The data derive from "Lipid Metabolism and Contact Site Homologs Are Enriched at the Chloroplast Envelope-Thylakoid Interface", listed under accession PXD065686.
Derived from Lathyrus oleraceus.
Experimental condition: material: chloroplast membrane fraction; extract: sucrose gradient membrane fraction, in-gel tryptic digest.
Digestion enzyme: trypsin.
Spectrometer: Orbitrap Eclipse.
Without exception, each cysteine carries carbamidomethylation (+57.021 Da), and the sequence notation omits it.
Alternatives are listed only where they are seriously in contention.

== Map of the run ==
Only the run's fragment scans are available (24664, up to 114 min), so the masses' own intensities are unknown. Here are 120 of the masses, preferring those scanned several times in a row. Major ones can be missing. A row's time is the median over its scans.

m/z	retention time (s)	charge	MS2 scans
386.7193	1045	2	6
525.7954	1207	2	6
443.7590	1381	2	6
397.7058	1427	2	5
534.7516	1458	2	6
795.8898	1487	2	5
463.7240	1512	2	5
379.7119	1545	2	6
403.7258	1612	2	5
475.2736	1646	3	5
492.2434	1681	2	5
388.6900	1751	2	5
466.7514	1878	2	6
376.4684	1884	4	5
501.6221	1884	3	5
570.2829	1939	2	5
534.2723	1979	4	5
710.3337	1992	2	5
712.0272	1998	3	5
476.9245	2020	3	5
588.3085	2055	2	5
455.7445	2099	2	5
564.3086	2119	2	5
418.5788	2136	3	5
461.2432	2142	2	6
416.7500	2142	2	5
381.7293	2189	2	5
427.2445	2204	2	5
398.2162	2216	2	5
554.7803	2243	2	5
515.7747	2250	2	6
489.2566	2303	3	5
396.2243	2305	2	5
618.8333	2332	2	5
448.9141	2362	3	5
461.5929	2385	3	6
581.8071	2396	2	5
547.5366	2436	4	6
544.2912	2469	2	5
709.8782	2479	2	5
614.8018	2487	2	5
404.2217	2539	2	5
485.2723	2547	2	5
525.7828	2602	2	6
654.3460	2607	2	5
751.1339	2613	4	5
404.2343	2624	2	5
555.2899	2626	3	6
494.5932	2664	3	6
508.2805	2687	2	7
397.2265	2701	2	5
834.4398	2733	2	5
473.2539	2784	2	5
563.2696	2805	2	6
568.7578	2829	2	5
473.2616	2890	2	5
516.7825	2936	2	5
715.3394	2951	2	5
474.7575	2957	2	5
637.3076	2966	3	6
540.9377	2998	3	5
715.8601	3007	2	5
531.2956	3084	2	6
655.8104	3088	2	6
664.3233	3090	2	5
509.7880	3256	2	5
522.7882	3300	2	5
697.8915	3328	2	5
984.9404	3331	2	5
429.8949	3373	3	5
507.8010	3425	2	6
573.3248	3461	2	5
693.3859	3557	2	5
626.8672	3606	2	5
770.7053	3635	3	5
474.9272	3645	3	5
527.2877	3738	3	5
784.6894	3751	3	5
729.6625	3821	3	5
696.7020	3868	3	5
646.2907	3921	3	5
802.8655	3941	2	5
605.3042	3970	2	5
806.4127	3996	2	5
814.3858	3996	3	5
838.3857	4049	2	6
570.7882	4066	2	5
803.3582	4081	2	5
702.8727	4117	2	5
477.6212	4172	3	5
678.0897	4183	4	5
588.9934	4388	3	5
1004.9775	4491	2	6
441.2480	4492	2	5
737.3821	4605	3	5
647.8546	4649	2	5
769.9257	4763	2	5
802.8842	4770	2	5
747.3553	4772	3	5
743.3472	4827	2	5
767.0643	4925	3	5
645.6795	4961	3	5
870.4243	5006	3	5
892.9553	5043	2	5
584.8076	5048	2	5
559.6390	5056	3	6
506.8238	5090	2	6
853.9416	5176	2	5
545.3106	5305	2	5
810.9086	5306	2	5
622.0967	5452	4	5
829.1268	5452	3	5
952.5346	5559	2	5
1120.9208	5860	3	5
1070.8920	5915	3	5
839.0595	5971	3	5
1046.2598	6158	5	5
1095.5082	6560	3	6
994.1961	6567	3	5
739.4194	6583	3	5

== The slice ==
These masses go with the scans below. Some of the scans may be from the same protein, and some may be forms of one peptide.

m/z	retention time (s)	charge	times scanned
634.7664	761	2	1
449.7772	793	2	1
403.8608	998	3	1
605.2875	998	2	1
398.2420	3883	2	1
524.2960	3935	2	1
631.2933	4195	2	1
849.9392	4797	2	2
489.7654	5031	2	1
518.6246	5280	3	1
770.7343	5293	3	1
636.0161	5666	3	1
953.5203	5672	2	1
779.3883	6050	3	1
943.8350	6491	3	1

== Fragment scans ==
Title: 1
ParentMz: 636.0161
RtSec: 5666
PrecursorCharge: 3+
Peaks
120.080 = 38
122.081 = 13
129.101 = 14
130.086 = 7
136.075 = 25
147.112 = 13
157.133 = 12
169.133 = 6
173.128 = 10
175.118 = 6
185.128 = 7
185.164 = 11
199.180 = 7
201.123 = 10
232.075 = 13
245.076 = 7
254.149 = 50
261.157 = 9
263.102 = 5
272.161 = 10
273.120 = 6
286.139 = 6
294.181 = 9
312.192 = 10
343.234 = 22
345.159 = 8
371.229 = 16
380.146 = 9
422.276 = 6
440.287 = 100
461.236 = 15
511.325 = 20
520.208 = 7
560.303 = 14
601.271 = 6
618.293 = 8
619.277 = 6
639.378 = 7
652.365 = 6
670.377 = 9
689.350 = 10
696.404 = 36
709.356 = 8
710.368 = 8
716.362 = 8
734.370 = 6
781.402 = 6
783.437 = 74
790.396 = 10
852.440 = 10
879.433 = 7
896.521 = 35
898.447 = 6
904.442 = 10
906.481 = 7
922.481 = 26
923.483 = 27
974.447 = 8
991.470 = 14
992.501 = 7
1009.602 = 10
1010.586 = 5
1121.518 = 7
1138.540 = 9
Marked peaks: {"440.287": "y4", "783.437": "y8", "254.149": "b3-18", "120.080": "imm F", "696.404": "y7", "896.521": "y9", "136.075": "imm Y", "343.234": "y3", "511.325": "y5", "371.229": "b4", "129.101": "y1-18", "147.112": "y1", "1009.602": "y10", "272.161": "b3", "201.123": "int. SL", "173.128": "int. SL-28", "294.181": "int. PPV", "380.146": "int. SEY", "716.362": "b7-18", "130.086": "y1-17", "639.378": "y6", "879.433": "b8-18", "992.501": "b9-18", "422.276": "y4-18", "734.370": "b7", "273.120": "int. SGQ"}
Proposed peptides:
1) ASLVFSEYLLSGQAPPVK (almost certain, 99%)
Protein: Protein root UVB sensitive 1 (KIW84_024254, A0A9D5B7H6)

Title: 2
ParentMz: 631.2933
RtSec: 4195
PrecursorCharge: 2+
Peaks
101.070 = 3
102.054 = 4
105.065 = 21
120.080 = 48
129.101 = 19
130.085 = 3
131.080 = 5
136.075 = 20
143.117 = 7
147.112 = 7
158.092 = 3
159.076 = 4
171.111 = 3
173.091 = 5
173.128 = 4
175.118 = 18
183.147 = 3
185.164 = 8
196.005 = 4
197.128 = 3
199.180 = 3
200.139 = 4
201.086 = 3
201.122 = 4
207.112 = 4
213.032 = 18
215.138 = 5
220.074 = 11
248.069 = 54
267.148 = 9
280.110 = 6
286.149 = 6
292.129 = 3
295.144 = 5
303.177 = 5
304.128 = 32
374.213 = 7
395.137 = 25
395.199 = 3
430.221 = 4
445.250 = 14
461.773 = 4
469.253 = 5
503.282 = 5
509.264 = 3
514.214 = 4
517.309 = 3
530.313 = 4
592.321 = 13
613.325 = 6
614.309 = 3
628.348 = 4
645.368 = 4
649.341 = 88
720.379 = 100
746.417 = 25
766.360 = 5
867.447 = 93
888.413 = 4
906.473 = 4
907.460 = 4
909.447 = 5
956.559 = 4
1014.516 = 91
Marked peaks: {"720.379": "y7", "867.447": "y8", "1014.516": "y9", "649.341": "y6", "248.069": "b2", "120.080": "imm F", "395.137": "b3", "175.118": "y1", "445.250": "y4", "592.321": "y5", "220.074": "a2", "267.148": "int. FF-28", "374.213": "y3", "286.149": "y2-17", "295.144": "int. FF", "303.177": "y2", "158.092": "y1-17", "101.070": "imm Q"}
Proposed peptides:
1) SCFFAGFAAQR (almost certain, 99%)
Protein: Protein root UVB sensitive 1 (KIW84_024254, A0A9D5B7H6)

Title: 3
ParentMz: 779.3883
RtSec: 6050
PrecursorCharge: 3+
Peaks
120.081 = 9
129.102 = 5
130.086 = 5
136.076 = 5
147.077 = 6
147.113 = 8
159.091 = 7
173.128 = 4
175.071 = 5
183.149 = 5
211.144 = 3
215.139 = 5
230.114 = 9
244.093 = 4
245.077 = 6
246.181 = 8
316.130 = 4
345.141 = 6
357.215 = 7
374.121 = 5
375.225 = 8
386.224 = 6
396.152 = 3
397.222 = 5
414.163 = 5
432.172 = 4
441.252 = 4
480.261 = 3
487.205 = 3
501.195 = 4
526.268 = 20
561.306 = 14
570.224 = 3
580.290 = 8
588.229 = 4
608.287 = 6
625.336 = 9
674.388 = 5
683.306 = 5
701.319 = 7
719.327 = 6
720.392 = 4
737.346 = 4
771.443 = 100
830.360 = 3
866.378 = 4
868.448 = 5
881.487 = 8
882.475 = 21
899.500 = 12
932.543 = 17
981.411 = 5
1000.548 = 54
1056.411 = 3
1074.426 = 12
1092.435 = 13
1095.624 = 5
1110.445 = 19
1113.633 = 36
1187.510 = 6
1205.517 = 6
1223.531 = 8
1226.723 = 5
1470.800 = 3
Marked peaks: {"771.443": "y6", "1000.548": "y8", "1113.633": "y9", "882.475": "y7-17", "526.268": "int. PLWE", "1110.445": "b11", "561.306": "y4", "1092.435": "b11-18", "899.500": "y7", "230.114": "int. TQ", "625.336": "int. PLWEV", "375.225": "y3", "246.181": "y2", "147.113": "y1", "881.487": "y7-18", "1223.531": "b12", "357.215": "y3-18", "159.091": "imm W", "1205.517": "b12-18", "245.077": "int. ED", "345.141": "b4-18", "386.224": "y6^2", "719.327": "b8-18", "147.077": "a2", "1095.624": "y9-18", "183.149": "int. PL-28", "674.388": "y5", "981.411": "b10", "215.139": "int. LT", "397.222": "int. PLW", "129.102": "y1-18", "374.121": "int. EDE", "130.086": "y1-17", "175.071": "b2", "1226.723": "y10", "432.172": "b5-18", "316.130": "int. WE", "244.093": "b3-18", "866.378": "b9", "441.252": "y7-18^2", "1470.800": "y12", "211.144": "int. PL", "487.205": "int. IEDE"}
Proposed peptides:
1) SSSTSSSIEDEILTQPLWEVK (almost certain, 99%)
Protein: Protein root UVB sensitive 1 (KIW84_024254, A0A9D5B7H6)

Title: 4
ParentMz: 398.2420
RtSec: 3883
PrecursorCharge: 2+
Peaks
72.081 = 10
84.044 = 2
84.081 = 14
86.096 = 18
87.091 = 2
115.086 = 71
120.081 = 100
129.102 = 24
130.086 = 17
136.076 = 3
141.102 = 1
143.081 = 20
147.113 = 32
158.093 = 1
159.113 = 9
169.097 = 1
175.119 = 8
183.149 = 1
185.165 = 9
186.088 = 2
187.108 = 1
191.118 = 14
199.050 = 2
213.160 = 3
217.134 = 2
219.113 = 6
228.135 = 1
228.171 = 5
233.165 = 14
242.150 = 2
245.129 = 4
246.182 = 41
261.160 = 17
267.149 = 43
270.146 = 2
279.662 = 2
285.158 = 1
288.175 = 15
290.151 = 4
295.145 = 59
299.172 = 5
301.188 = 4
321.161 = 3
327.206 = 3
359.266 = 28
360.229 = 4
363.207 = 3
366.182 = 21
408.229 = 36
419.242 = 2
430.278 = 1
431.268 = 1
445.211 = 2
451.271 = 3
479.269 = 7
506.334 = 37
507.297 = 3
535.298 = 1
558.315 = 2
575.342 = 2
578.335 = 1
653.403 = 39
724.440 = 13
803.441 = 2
Marked peaks: {"120.081": "imm F", "115.086": "a2", "295.145": "int. FF", "267.149": "int. FF-28", "246.182": "y2", "653.403": "y5", "506.334": "y4", "408.229": "int. FFL", "147.113": "y1", "359.266": "y3", "129.102": "y1-18", "366.182": "int. AFF", "143.081": "b2", "86.096": "imm L/I", "261.160": "int. FL", "130.086": "y1-17", "84.081": "imm K-17", "191.118": "int. AF-28", "233.165": "int. FL-28", "724.440": "y6", "72.081": "imm V", "185.165": "int. LV-28", "479.269": "int. AFFL", "219.113": "int. AF", "228.171": "y2-18", "290.151": "b3", "360.229": "int. FLV", "213.160": "int. LV", "507.297": "int. FFLV", "327.206": "y5^2"}
Proposed peptides:
1) AAFFLVK (almost certain, 99%)
Protein: CRAL-TRIO domain-containing protein (KIW84_075952, A0A9D4VV54)

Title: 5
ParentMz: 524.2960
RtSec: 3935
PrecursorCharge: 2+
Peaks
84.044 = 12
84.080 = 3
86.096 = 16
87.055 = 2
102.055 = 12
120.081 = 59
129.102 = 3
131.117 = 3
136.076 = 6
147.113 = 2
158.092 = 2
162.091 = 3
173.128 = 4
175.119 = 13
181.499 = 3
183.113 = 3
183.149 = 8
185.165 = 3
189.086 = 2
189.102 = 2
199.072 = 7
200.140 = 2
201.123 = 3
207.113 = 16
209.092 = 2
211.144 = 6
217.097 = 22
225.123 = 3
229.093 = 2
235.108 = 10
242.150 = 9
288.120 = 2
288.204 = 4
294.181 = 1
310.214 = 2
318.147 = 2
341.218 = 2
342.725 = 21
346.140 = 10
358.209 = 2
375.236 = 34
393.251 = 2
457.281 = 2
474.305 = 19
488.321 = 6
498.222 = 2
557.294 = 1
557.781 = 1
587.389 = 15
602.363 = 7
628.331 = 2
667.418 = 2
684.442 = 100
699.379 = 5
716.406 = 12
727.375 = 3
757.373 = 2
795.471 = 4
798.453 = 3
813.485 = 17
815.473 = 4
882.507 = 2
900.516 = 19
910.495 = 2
Marked peaks: {"684.442": "y6", "120.081": "imm F", "375.236": "y3", "217.097": "b2-18", "342.725": "y6^2", "474.305": "y4", "900.516": "y8", "813.485": "y7", "86.096": "imm L/I", "207.113": "a2", "587.389": "y5", "175.119": "y1", "84.044": "imm E-18", "102.055": "imm E", "235.108": "b2", "346.140": "b3-18", "183.149": "int. PL-28", "211.144": "int. PL", "288.204": "y2", "795.471": "y7-18", "173.128": "int. SL-28", "201.123": "int. SL", "183.113": "int. SL-18", "667.418": "y6-17", "358.209": "y3-17", "310.214": "int. PLV", "882.507": "y8-18", "158.092": "y1-17", "457.281": "y4-17"}
Proposed peptides:
1) FSEPLVSLR (almost certain, 99%)
Protein: CRAL-TRIO domain-containing protein (KIW84_075952, A0A9D4VV54)
Likely co-fragmented peptide: LQVSEAEVNNISIR/3 at m/z 524.62, with b2 242.150, b3 341.218, y4 488.321, b5 557.294, y5 602.363, b6 628.331, y6 716.406, b7 757.373, y7 815.473

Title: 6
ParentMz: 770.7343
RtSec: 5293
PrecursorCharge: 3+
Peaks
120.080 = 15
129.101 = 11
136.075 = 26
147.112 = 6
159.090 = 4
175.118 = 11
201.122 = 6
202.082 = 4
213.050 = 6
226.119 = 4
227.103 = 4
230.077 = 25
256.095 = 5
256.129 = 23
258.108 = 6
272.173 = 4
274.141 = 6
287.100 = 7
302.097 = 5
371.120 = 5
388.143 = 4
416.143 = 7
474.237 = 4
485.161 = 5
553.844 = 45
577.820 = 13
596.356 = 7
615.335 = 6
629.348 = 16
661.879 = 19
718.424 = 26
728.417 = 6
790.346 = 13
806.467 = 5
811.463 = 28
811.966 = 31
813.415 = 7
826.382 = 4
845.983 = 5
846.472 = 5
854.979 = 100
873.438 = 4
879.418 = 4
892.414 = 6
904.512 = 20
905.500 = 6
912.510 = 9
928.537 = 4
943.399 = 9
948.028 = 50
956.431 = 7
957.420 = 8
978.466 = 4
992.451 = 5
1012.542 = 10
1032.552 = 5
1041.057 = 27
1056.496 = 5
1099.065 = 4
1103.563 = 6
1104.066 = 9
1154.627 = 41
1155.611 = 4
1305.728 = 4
Marked peaks: {"854.979": "y15^2", "948.028": "y17^2", "553.844": "y10^2", "811.966": "y14^2 iso1", "811.463": "y14^2", "1041.057": "y19^2", "718.424": "y13^2", "230.077": "b2", "256.129": "int. SVS-18", "904.512": "y16^2", "661.879": "y12^2", "175.118": "y1", "1012.542": "y18^2", "287.100": "b3", "416.143": "b4", "596.356": "y5", "213.050": "b2-17", "274.141": "int. SVS", "1032.552": "y19-17^2", "485.161": "b5-18", "845.983": "y15-18^2", "302.097": "int. DGE", "846.472": "y15-17^2", "806.467": "y7-17", "202.082": "a2", "159.090": "imm W", "388.143": "a4", "1305.728": "y12-17"}
Proposed peptides:
1) NDGESVSWITDGLIARPLPNR (almost certain, 99%)
Protein: Protein root UVB sensitive 1 (KIW84_024254, A0A9D5B7H6)

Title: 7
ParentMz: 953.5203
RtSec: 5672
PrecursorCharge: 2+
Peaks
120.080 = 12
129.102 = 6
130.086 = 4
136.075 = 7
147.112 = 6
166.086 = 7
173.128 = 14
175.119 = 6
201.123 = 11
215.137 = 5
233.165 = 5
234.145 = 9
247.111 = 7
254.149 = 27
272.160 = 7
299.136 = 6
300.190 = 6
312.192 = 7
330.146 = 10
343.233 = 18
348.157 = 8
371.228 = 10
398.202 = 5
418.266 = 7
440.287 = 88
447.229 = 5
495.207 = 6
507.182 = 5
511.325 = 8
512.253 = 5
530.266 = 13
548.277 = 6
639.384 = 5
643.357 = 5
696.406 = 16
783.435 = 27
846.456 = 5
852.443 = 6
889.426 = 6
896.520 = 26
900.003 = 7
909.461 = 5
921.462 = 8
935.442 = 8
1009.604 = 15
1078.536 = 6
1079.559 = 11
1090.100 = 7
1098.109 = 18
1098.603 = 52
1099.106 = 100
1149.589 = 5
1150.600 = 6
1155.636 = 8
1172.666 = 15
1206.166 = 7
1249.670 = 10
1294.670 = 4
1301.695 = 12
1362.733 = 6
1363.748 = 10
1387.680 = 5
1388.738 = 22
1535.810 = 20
Same neutral mass as scan 1, at another charge and at about the same time. Shared peaks include scan 1's y3, y4, y5, y6, y7, y8, y9 and y10.
Marked peaks: {"440.287": "y4", "783.435": "y8", "254.149": "b3-18", "896.520": "y9", "1388.738": "y13", "1535.810": "y14", "343.233": "y3", "696.406": "y7", "1009.604": "y10", "1172.666": "y11", "173.128": "int. SL-28", "120.080": "imm F", "201.123": "int. SL", "371.228": "b4", "1155.636": "y11-17", "511.325": "y5", "136.075": "imm Y", "272.160": "b3", "129.102": "y1-18", "300.190": "int. SLV", "147.112": "y1", "639.384": "y6", "130.086": "y1-17"}
Proposed peptides:
1) ASLVFSEYLLSGQAPPVK (almost certain, 99%)
Protein: Protein root UVB sensitive 1 (KIW84_024254, A0A9D5B7H6)

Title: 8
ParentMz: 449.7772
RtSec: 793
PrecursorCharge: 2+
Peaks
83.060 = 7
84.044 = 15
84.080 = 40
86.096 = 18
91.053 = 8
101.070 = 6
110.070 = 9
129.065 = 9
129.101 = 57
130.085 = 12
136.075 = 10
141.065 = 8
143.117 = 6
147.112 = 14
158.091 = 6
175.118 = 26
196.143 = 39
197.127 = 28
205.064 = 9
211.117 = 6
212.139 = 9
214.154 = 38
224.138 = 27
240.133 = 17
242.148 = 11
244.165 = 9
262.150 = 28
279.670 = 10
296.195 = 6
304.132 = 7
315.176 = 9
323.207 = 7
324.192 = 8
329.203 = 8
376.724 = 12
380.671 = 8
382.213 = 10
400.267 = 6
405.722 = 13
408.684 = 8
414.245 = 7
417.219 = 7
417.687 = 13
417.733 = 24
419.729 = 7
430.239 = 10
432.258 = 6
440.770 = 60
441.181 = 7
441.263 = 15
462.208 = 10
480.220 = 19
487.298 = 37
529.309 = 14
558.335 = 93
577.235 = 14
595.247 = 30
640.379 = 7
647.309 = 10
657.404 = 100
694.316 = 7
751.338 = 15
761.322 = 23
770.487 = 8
Marked peaks: {"657.404": "y6", "558.335": "y5", "440.770": "precursor-18^2", "129.101": "y1-18", "84.080": "imm K-17", "214.154": "a2", "487.298": "y4", "224.138": "b2-18", "86.096": "imm L/I", "84.044": "imm Q-17", "441.263": "precursor-17^2", "147.112": "y1", "130.085": "y1-17", "376.724": "b7^2", "242.148": "b2", "279.670": "y5^2", "244.165": "y2", "315.176": "int. ASR", "329.203": "y6^2", "770.487": "y7", "324.192": "b3-17", "414.245": "int. VASR", "640.379": "y6-17", "323.207": "b3-18", "101.070": "a1", "400.267": "y3"}
Proposed peptides:
1) QLVASRPK (almost certain, 99%)
Protein: CRAL-TRIO domain-containing protein (KIW84_075952, A0A9D4VV54)

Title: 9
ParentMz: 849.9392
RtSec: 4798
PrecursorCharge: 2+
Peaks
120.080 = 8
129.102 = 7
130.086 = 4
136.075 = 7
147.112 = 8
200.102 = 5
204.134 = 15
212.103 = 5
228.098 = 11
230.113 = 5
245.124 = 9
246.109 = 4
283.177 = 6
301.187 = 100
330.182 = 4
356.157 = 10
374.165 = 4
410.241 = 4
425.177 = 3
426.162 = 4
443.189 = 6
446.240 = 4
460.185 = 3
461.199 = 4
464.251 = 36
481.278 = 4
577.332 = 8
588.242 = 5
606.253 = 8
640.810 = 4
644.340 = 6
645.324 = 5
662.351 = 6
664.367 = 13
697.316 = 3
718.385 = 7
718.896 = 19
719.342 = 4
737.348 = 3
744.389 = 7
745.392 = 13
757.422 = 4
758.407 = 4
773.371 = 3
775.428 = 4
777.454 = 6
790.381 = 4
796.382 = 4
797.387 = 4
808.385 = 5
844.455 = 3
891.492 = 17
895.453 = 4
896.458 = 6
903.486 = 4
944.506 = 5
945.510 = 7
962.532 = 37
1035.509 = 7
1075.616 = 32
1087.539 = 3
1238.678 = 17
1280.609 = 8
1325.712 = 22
Marked peaks: {"301.187": "y3", "962.532": "y9", "464.251": "y4", "1075.616": "y10", "1325.712": "y12", "1238.678": "y11", "891.492": "y8", "204.134": "y2", "664.367": "y6", "228.098": "b3-18", "356.157": "b4-18", "606.253": "b6-18", "577.332": "y5", "147.112": "y1", "136.075": "imm Y", "129.102": "y1-18", "945.510": "y9-17", "718.385": "y13-18^2", "1035.509": "b10", "777.454": "y7", "443.189": "b5-18", "283.177": "y3-18", "212.103": "int. TQ-18", "230.113": "int. TQ", "808.385": "b8", "790.381": "b8-18", "461.199": "b5", "719.342": "b7-18", "130.086": "y1-17", "246.109": "b3", "374.165": "b4", "446.240": "y4-18", "737.348": "b7"}
Proposed peptides:
1) SGTQSYLANLSLYPGK (almost certain, 99%)
Protein: Variant 3 (KIW84_023422, A0A9D5BB75)

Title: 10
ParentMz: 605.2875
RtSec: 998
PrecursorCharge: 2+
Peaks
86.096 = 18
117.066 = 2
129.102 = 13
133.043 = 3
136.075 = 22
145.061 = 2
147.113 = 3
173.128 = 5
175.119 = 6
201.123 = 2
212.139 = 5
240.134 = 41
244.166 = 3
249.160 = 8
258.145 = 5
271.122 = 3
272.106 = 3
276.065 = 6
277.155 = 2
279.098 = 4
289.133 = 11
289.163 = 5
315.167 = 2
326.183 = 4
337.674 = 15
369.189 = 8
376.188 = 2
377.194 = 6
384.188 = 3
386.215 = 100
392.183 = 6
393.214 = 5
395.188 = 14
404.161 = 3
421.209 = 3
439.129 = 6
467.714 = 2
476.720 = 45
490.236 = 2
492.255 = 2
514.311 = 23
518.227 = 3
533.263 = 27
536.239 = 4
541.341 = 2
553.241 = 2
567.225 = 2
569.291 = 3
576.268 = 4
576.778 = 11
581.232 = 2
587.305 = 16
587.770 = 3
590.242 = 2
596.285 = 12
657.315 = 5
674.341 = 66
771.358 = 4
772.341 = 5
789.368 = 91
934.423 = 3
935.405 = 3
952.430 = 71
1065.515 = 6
Marked peaks: {"386.215": "y4", "789.368": "y7", "952.430": "y8", "674.341": "y6", "476.720": "y8^2", "240.134": "b3-18", "533.263": "y9^2", "514.311": "y5", "136.075": "imm Y", "86.096": "imm L/I", "337.674": "y6^2", "395.188": "y7^2", "596.285": "precursor-18^2", "289.133": "int. CK", "576.778": "y10^2", "249.160": "int. LY-28", "369.189": "y4-17", "175.119": "y1", "1065.515": "y9", "439.129": "int. YDC", "392.183": "int. LYD", "276.065": "int. DC", "173.128": "int. SL-28", "289.163": "y3", "258.145": "b3", "772.341": "y7-17", "657.315": "y6-17", "393.214": "a4", "771.358": "y7-18", "279.098": "int. YD", "536.239": "b5", "518.227": "b10^2", "404.161": "int. DCK", "934.423": "y8-18", "935.405": "y8-17", "421.209": "b4", "133.043": "imm C(cam)", "201.123": "int. SL", "277.155": "int. LY", "467.714": "y8-18^2", "117.066": "a2", "145.061": "b2", "567.225": "int. YDCK"}
Proposed peptides:
1) GSLYDCKPGGR (almost certain, 99%)
Protein: Protein root UVB sensitive 1 (KIW84_024254, A0A9D5B7H6)

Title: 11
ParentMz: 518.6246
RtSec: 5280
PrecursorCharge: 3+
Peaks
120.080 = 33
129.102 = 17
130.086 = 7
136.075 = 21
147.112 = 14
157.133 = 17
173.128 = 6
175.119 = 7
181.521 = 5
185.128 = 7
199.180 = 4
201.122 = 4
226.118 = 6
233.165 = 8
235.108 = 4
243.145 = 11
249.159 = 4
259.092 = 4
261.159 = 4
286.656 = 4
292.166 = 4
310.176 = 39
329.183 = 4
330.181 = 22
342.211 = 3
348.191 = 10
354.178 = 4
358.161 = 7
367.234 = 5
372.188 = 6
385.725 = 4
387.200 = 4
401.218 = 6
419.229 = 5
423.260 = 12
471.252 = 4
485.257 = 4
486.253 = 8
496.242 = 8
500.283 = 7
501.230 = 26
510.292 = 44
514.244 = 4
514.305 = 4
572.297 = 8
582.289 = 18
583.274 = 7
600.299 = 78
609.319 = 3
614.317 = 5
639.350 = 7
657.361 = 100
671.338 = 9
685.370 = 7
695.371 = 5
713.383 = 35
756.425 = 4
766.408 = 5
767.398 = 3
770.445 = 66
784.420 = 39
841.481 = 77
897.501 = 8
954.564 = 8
Marked peaks: {"657.361": "y5", "600.299": "b5", "841.481": "y7", "770.445": "y6", "510.292": "y4", "784.420": "b7", "310.176": "y2", "713.383": "b6", "120.080": "imm F", "501.230": "b4", "136.075": "imm Y", "582.289": "b5-18", "157.133": "int. LA-28", "129.102": "y1-18", "147.112": "y1", "423.260": "y3", "243.145": "b2", "348.191": "b6-18^2", "954.564": "y8", "897.501": "b8", "233.165": "int. LF-28", "486.253": "int. KEEV", "583.274": "b5-17", "130.086": "y1-17", "358.161": "int. EEV", "185.128": "int. LA", "639.350": "y5-18", "226.118": "b2-17", "173.128": "int. SL-28", "372.188": "b3", "419.229": "int. ALFS", "695.371": "b6-18", "766.408": "b7-18", "235.108": "int. FS", "261.159": "int. LF", "292.166": "y2-18", "201.122": "int. SL", "756.425": "a7", "354.178": "b3-18", "259.092": "int. EE", "329.183": "y5^2", "385.725": "y6^2", "767.398": "b7-17"}
Proposed peptides:
1) NKEEVLALFSLYK (almost certain, 99%)
Protein: Protein root UVB sensitive 1 (KIW84_024254, A0A9D5B7H6)

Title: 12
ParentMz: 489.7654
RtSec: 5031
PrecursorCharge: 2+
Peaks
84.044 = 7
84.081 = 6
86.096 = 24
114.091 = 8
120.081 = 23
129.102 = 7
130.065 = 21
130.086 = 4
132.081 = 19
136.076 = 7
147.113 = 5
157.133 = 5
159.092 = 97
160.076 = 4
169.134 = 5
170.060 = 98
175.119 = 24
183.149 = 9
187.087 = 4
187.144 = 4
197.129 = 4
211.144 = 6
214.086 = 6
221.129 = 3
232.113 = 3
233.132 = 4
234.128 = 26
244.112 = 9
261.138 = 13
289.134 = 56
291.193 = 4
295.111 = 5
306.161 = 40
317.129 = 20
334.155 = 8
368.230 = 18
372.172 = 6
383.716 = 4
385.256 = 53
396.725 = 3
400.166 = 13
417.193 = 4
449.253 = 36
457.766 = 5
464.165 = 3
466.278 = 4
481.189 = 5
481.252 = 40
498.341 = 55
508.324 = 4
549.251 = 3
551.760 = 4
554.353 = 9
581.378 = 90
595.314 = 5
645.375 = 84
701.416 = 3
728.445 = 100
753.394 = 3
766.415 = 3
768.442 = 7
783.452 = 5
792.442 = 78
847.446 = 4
Marked peaks: {"728.445": "y6-64", "159.092": "imm W", "581.378": "y5-64", "645.375": "y5", "792.442": "y6", "498.341": "y4", "385.256": "y3", "481.252": "precursor-17^2", "306.161": "a2", "86.096": "imm L/I", "175.119": "y1", "120.081": "imm F", "368.230": "y3-17", "183.149": "int. LP-28", "334.155": "b2", "211.144": "int. LP", "295.111": "int. FM(ox)", "481.189": "b3", "457.766": "precursor-64^2", "417.193": "b3-64", "396.725": "y6^2"}
Proposed peptides:
1) WFM(ox)LPLR (almost certain, 99%)
Protein: Protein abci12 (KIW84_014985, A0A9D5H001)

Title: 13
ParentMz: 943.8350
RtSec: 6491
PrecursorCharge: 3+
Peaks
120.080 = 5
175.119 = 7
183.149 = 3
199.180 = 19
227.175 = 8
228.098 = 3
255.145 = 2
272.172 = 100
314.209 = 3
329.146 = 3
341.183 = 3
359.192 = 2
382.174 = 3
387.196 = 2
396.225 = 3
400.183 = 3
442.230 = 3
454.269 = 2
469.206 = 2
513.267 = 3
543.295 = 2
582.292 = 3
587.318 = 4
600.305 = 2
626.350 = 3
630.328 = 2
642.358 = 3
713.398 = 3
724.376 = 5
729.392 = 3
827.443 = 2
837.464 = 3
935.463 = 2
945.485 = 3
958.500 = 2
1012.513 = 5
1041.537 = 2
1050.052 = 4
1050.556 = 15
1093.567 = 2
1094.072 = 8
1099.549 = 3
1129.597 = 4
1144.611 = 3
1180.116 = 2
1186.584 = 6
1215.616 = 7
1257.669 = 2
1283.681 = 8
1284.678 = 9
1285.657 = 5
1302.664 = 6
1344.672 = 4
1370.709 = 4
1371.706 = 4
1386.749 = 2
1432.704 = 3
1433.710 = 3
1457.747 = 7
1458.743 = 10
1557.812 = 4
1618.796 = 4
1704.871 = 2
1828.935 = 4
Marked peaks: {"272.172": "y2", "199.180": "a2", "1458.743": "y13 iso1", "1284.678": "y11 iso1", "1283.681": "y11", "227.175": "b2", "1457.747": "y13", "175.119": "y1", "120.080": "imm F", "724.376": "y6", "1371.706": "y12 iso1", "1370.709": "y12", "1828.935": "b19-17", "587.318": "y5", "1050.052": "y19^2", "837.464": "y7", "642.358": "int. PIGQFV", "396.225": "int. PIGQ", "626.350": "b7-18", "314.209": "b3", "543.295": "y9^2", "359.192": "int. ISSA", "1093.567": "y20^2", "1041.537": "y19-17^2", "255.145": "y2-17", "387.196": "y3", "454.269": "b5-18"}
Proposed peptides:
1) LISSATASPIGQFVSSPTTFLHSIDPR (almost certain, 99%)
Protein: Protein abci12 (KIW84_014985, A0A9D5H001)

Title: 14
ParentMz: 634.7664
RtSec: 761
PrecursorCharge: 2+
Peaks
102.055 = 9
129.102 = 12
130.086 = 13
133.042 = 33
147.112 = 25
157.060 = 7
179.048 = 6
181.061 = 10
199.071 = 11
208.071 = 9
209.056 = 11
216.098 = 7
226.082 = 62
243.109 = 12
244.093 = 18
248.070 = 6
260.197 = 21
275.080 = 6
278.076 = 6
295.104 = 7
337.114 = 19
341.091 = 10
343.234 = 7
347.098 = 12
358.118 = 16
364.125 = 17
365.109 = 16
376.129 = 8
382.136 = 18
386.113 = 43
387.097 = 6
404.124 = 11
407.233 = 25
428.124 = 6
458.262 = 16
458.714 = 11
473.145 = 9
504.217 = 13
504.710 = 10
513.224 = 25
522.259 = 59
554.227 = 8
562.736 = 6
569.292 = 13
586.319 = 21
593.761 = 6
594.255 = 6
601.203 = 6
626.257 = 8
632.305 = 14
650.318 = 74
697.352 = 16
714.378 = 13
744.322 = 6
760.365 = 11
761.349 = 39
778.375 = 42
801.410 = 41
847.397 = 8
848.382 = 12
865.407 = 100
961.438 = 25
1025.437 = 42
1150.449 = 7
Marked peaks: {"865.407": "y7", "650.318": "y5", "226.082": "b2-18", "522.259": "y4", "386.113": "b3-18", "778.375": "y6", "1025.437": "y8", "801.410": "y7-64", "761.349": "y6-17", "133.042": "imm C(cam)", "961.438": "y8-64", "513.224": "y8^2", "147.112": "y1", "407.233": "y3", "260.197": "y2", "586.319": "y5-64", "244.093": "b2", "458.262": "y4-64", "632.305": "y5-18", "714.378": "y6-64", "130.086": "y1-17", "504.217": "y8-18^2", "848.382": "y7-17", "129.102": "y1-18", "760.365": "y6-18", "404.124": "b3", "504.710": "y8-17^2", "102.055": "a1", "473.145": "b4-18", "376.129": "a3", "847.397": "y7-18", "626.257": "precursor-17^2", "216.098": "a2", "343.234": "y3-64", "601.203": "b5-18", "275.080": "int. NC", "248.070": "int. CS", "387.097": "b3-17"}
Proposed peptides:
1) ENCSQQDM(ox)LK (almost certain, 99%)
Protein: Protein root UVB sensitive 1 (KIW84_024254, A0A9D5B7H6)

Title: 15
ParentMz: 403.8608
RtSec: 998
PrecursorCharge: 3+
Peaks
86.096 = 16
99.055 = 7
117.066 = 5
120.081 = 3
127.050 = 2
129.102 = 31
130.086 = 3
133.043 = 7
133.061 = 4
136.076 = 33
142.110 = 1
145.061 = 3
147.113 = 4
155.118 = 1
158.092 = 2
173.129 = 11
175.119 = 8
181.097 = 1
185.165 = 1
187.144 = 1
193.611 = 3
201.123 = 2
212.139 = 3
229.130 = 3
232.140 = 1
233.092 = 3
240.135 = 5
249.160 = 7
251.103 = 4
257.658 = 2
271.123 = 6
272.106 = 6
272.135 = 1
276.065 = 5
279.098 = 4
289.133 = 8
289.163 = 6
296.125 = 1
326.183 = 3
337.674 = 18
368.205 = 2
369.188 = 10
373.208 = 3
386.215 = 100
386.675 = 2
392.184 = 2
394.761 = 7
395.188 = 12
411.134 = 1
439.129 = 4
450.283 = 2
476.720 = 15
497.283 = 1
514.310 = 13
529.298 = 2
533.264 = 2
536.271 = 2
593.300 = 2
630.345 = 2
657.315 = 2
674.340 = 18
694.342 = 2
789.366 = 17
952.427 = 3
The same neutral mass as scan 10, in a different charge state and at about the same time. Shared peaks include scan 10's y5, y6, y6^2, y7, y7^2, y8, y8^2 and y9^2.
Marked peaks: {"386.215": "y4", "136.076": "imm Y", "337.674": "y6^2", "674.340": "y6", "789.366": "y7", "86.096": "imm L/I", "476.720": "y8^2", "514.310": "y5", "395.188": "y7^2", "173.129": "int. SL-28", "369.188": "y4-17", "289.133": "int. CK", "175.119": "y1", "133.043": "imm C(cam)", "289.163": "y3", "276.065": "int. DC", "240.135": "b3-18", "117.066": "a2", "279.098": "int. YD", "439.129": "int. YDC", "251.103": "int. YD-28", "952.427": "y8", "145.061": "b2", "193.611": "y4^2", "368.205": "y4-18", "257.658": "y5^2", "657.315": "y6-17", "158.092": "y1-17", "127.050": "b2-18", "386.675": "y7-17^2", "392.184": "int. LYD", "201.123": "int. SL", "533.264": "y9^2", "272.135": "y3-17", "232.140": "y2", "497.283": "y5-17"}
Proposed peptides:
1) GSLYDCKPGGR (almost certain, 99%)
Protein: Protein root UVB sensitive 1 (KIW84_024254, A0A9D5B7H6)

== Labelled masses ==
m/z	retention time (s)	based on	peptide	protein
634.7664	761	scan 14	ENCSQQDM(ox)LK	Protein root UVB sensitive 1 (A0A9D5B7H6)
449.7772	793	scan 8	QLVASRPK	CRAL-TRIO domain-containing protein (A0A9D4VV54)
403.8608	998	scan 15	GSLYDCKPGGR	Protein root UVB sensitive 1 (A0A9D5B7H6)
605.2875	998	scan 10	GSLYDCKPGGR	Protein root UVB sensitive 1 (A0A9D5B7H6)
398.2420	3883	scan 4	AAFFLVK	CRAL-TRIO domain-containing protein (A0A9D4VV54)
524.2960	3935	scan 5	FSEPLVSLR	CRAL-TRIO domain-containing protein (A0A9D4VV54)
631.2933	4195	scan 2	SCFFAGFAAQR	Protein root UVB sensitive 1 (A0A9D5B7H6)
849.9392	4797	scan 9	SGTQSYLANLSLYPGK	Variant 3 (A0A9D5BB75)
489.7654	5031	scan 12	WFM(ox)LPLR	Protein abci12 (A0A9D5H001)
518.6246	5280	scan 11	NKEEVLALFSLYK	Protein root UVB sensitive 1 (A0A9D5B7H6)
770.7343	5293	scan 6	NDGESVSWITDGLIARPLPNR	Protein root UVB sensitive 1 (A0A9D5B7H6)
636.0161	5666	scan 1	ASLVFSEYLLSGQAPPVK	Protein root UVB sensitive 1 (A0A9D5B7H6)
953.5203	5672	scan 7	ASLVFSEYLLSGQAPPVK	Protein root UVB sensitive 1 (A0A9D5B7H6)
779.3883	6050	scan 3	SSSTSSSIEDEILTQPLWEVK	Protein root UVB sensitive 1 (A0A9D5B7H6)
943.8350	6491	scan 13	LISSATASPIGQFVSSPTTFLHSIDPR	Protein abci12 (A0A9D5H001)

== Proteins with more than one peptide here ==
- Scans 1, 2, 3, 6, 7, 10, 11, 14 and 15: 7 peptides of Protein root UVB sensitive 1 (KIW84_024254, A0A9D5B7H6). These scans cover residues 121-141, 325-335, 405-422, 477-489, 508-517, 538-548 and 565-585 of its 592 residues.
- Scans 4, 5 and 8: 3 peptides of CRAL-TRIO domain-containing protein (KIW84_075952, A0A9D4VV54). These scans cover residues 31-38, 44-52 and 63-69 of its 480 residues.
- Scans 12 and 13: 2 peptides of Protein abci12 (KIW84_014985, A0A9D5H001). These scans cover residues 111-137 and 281-287 of its 410 residues.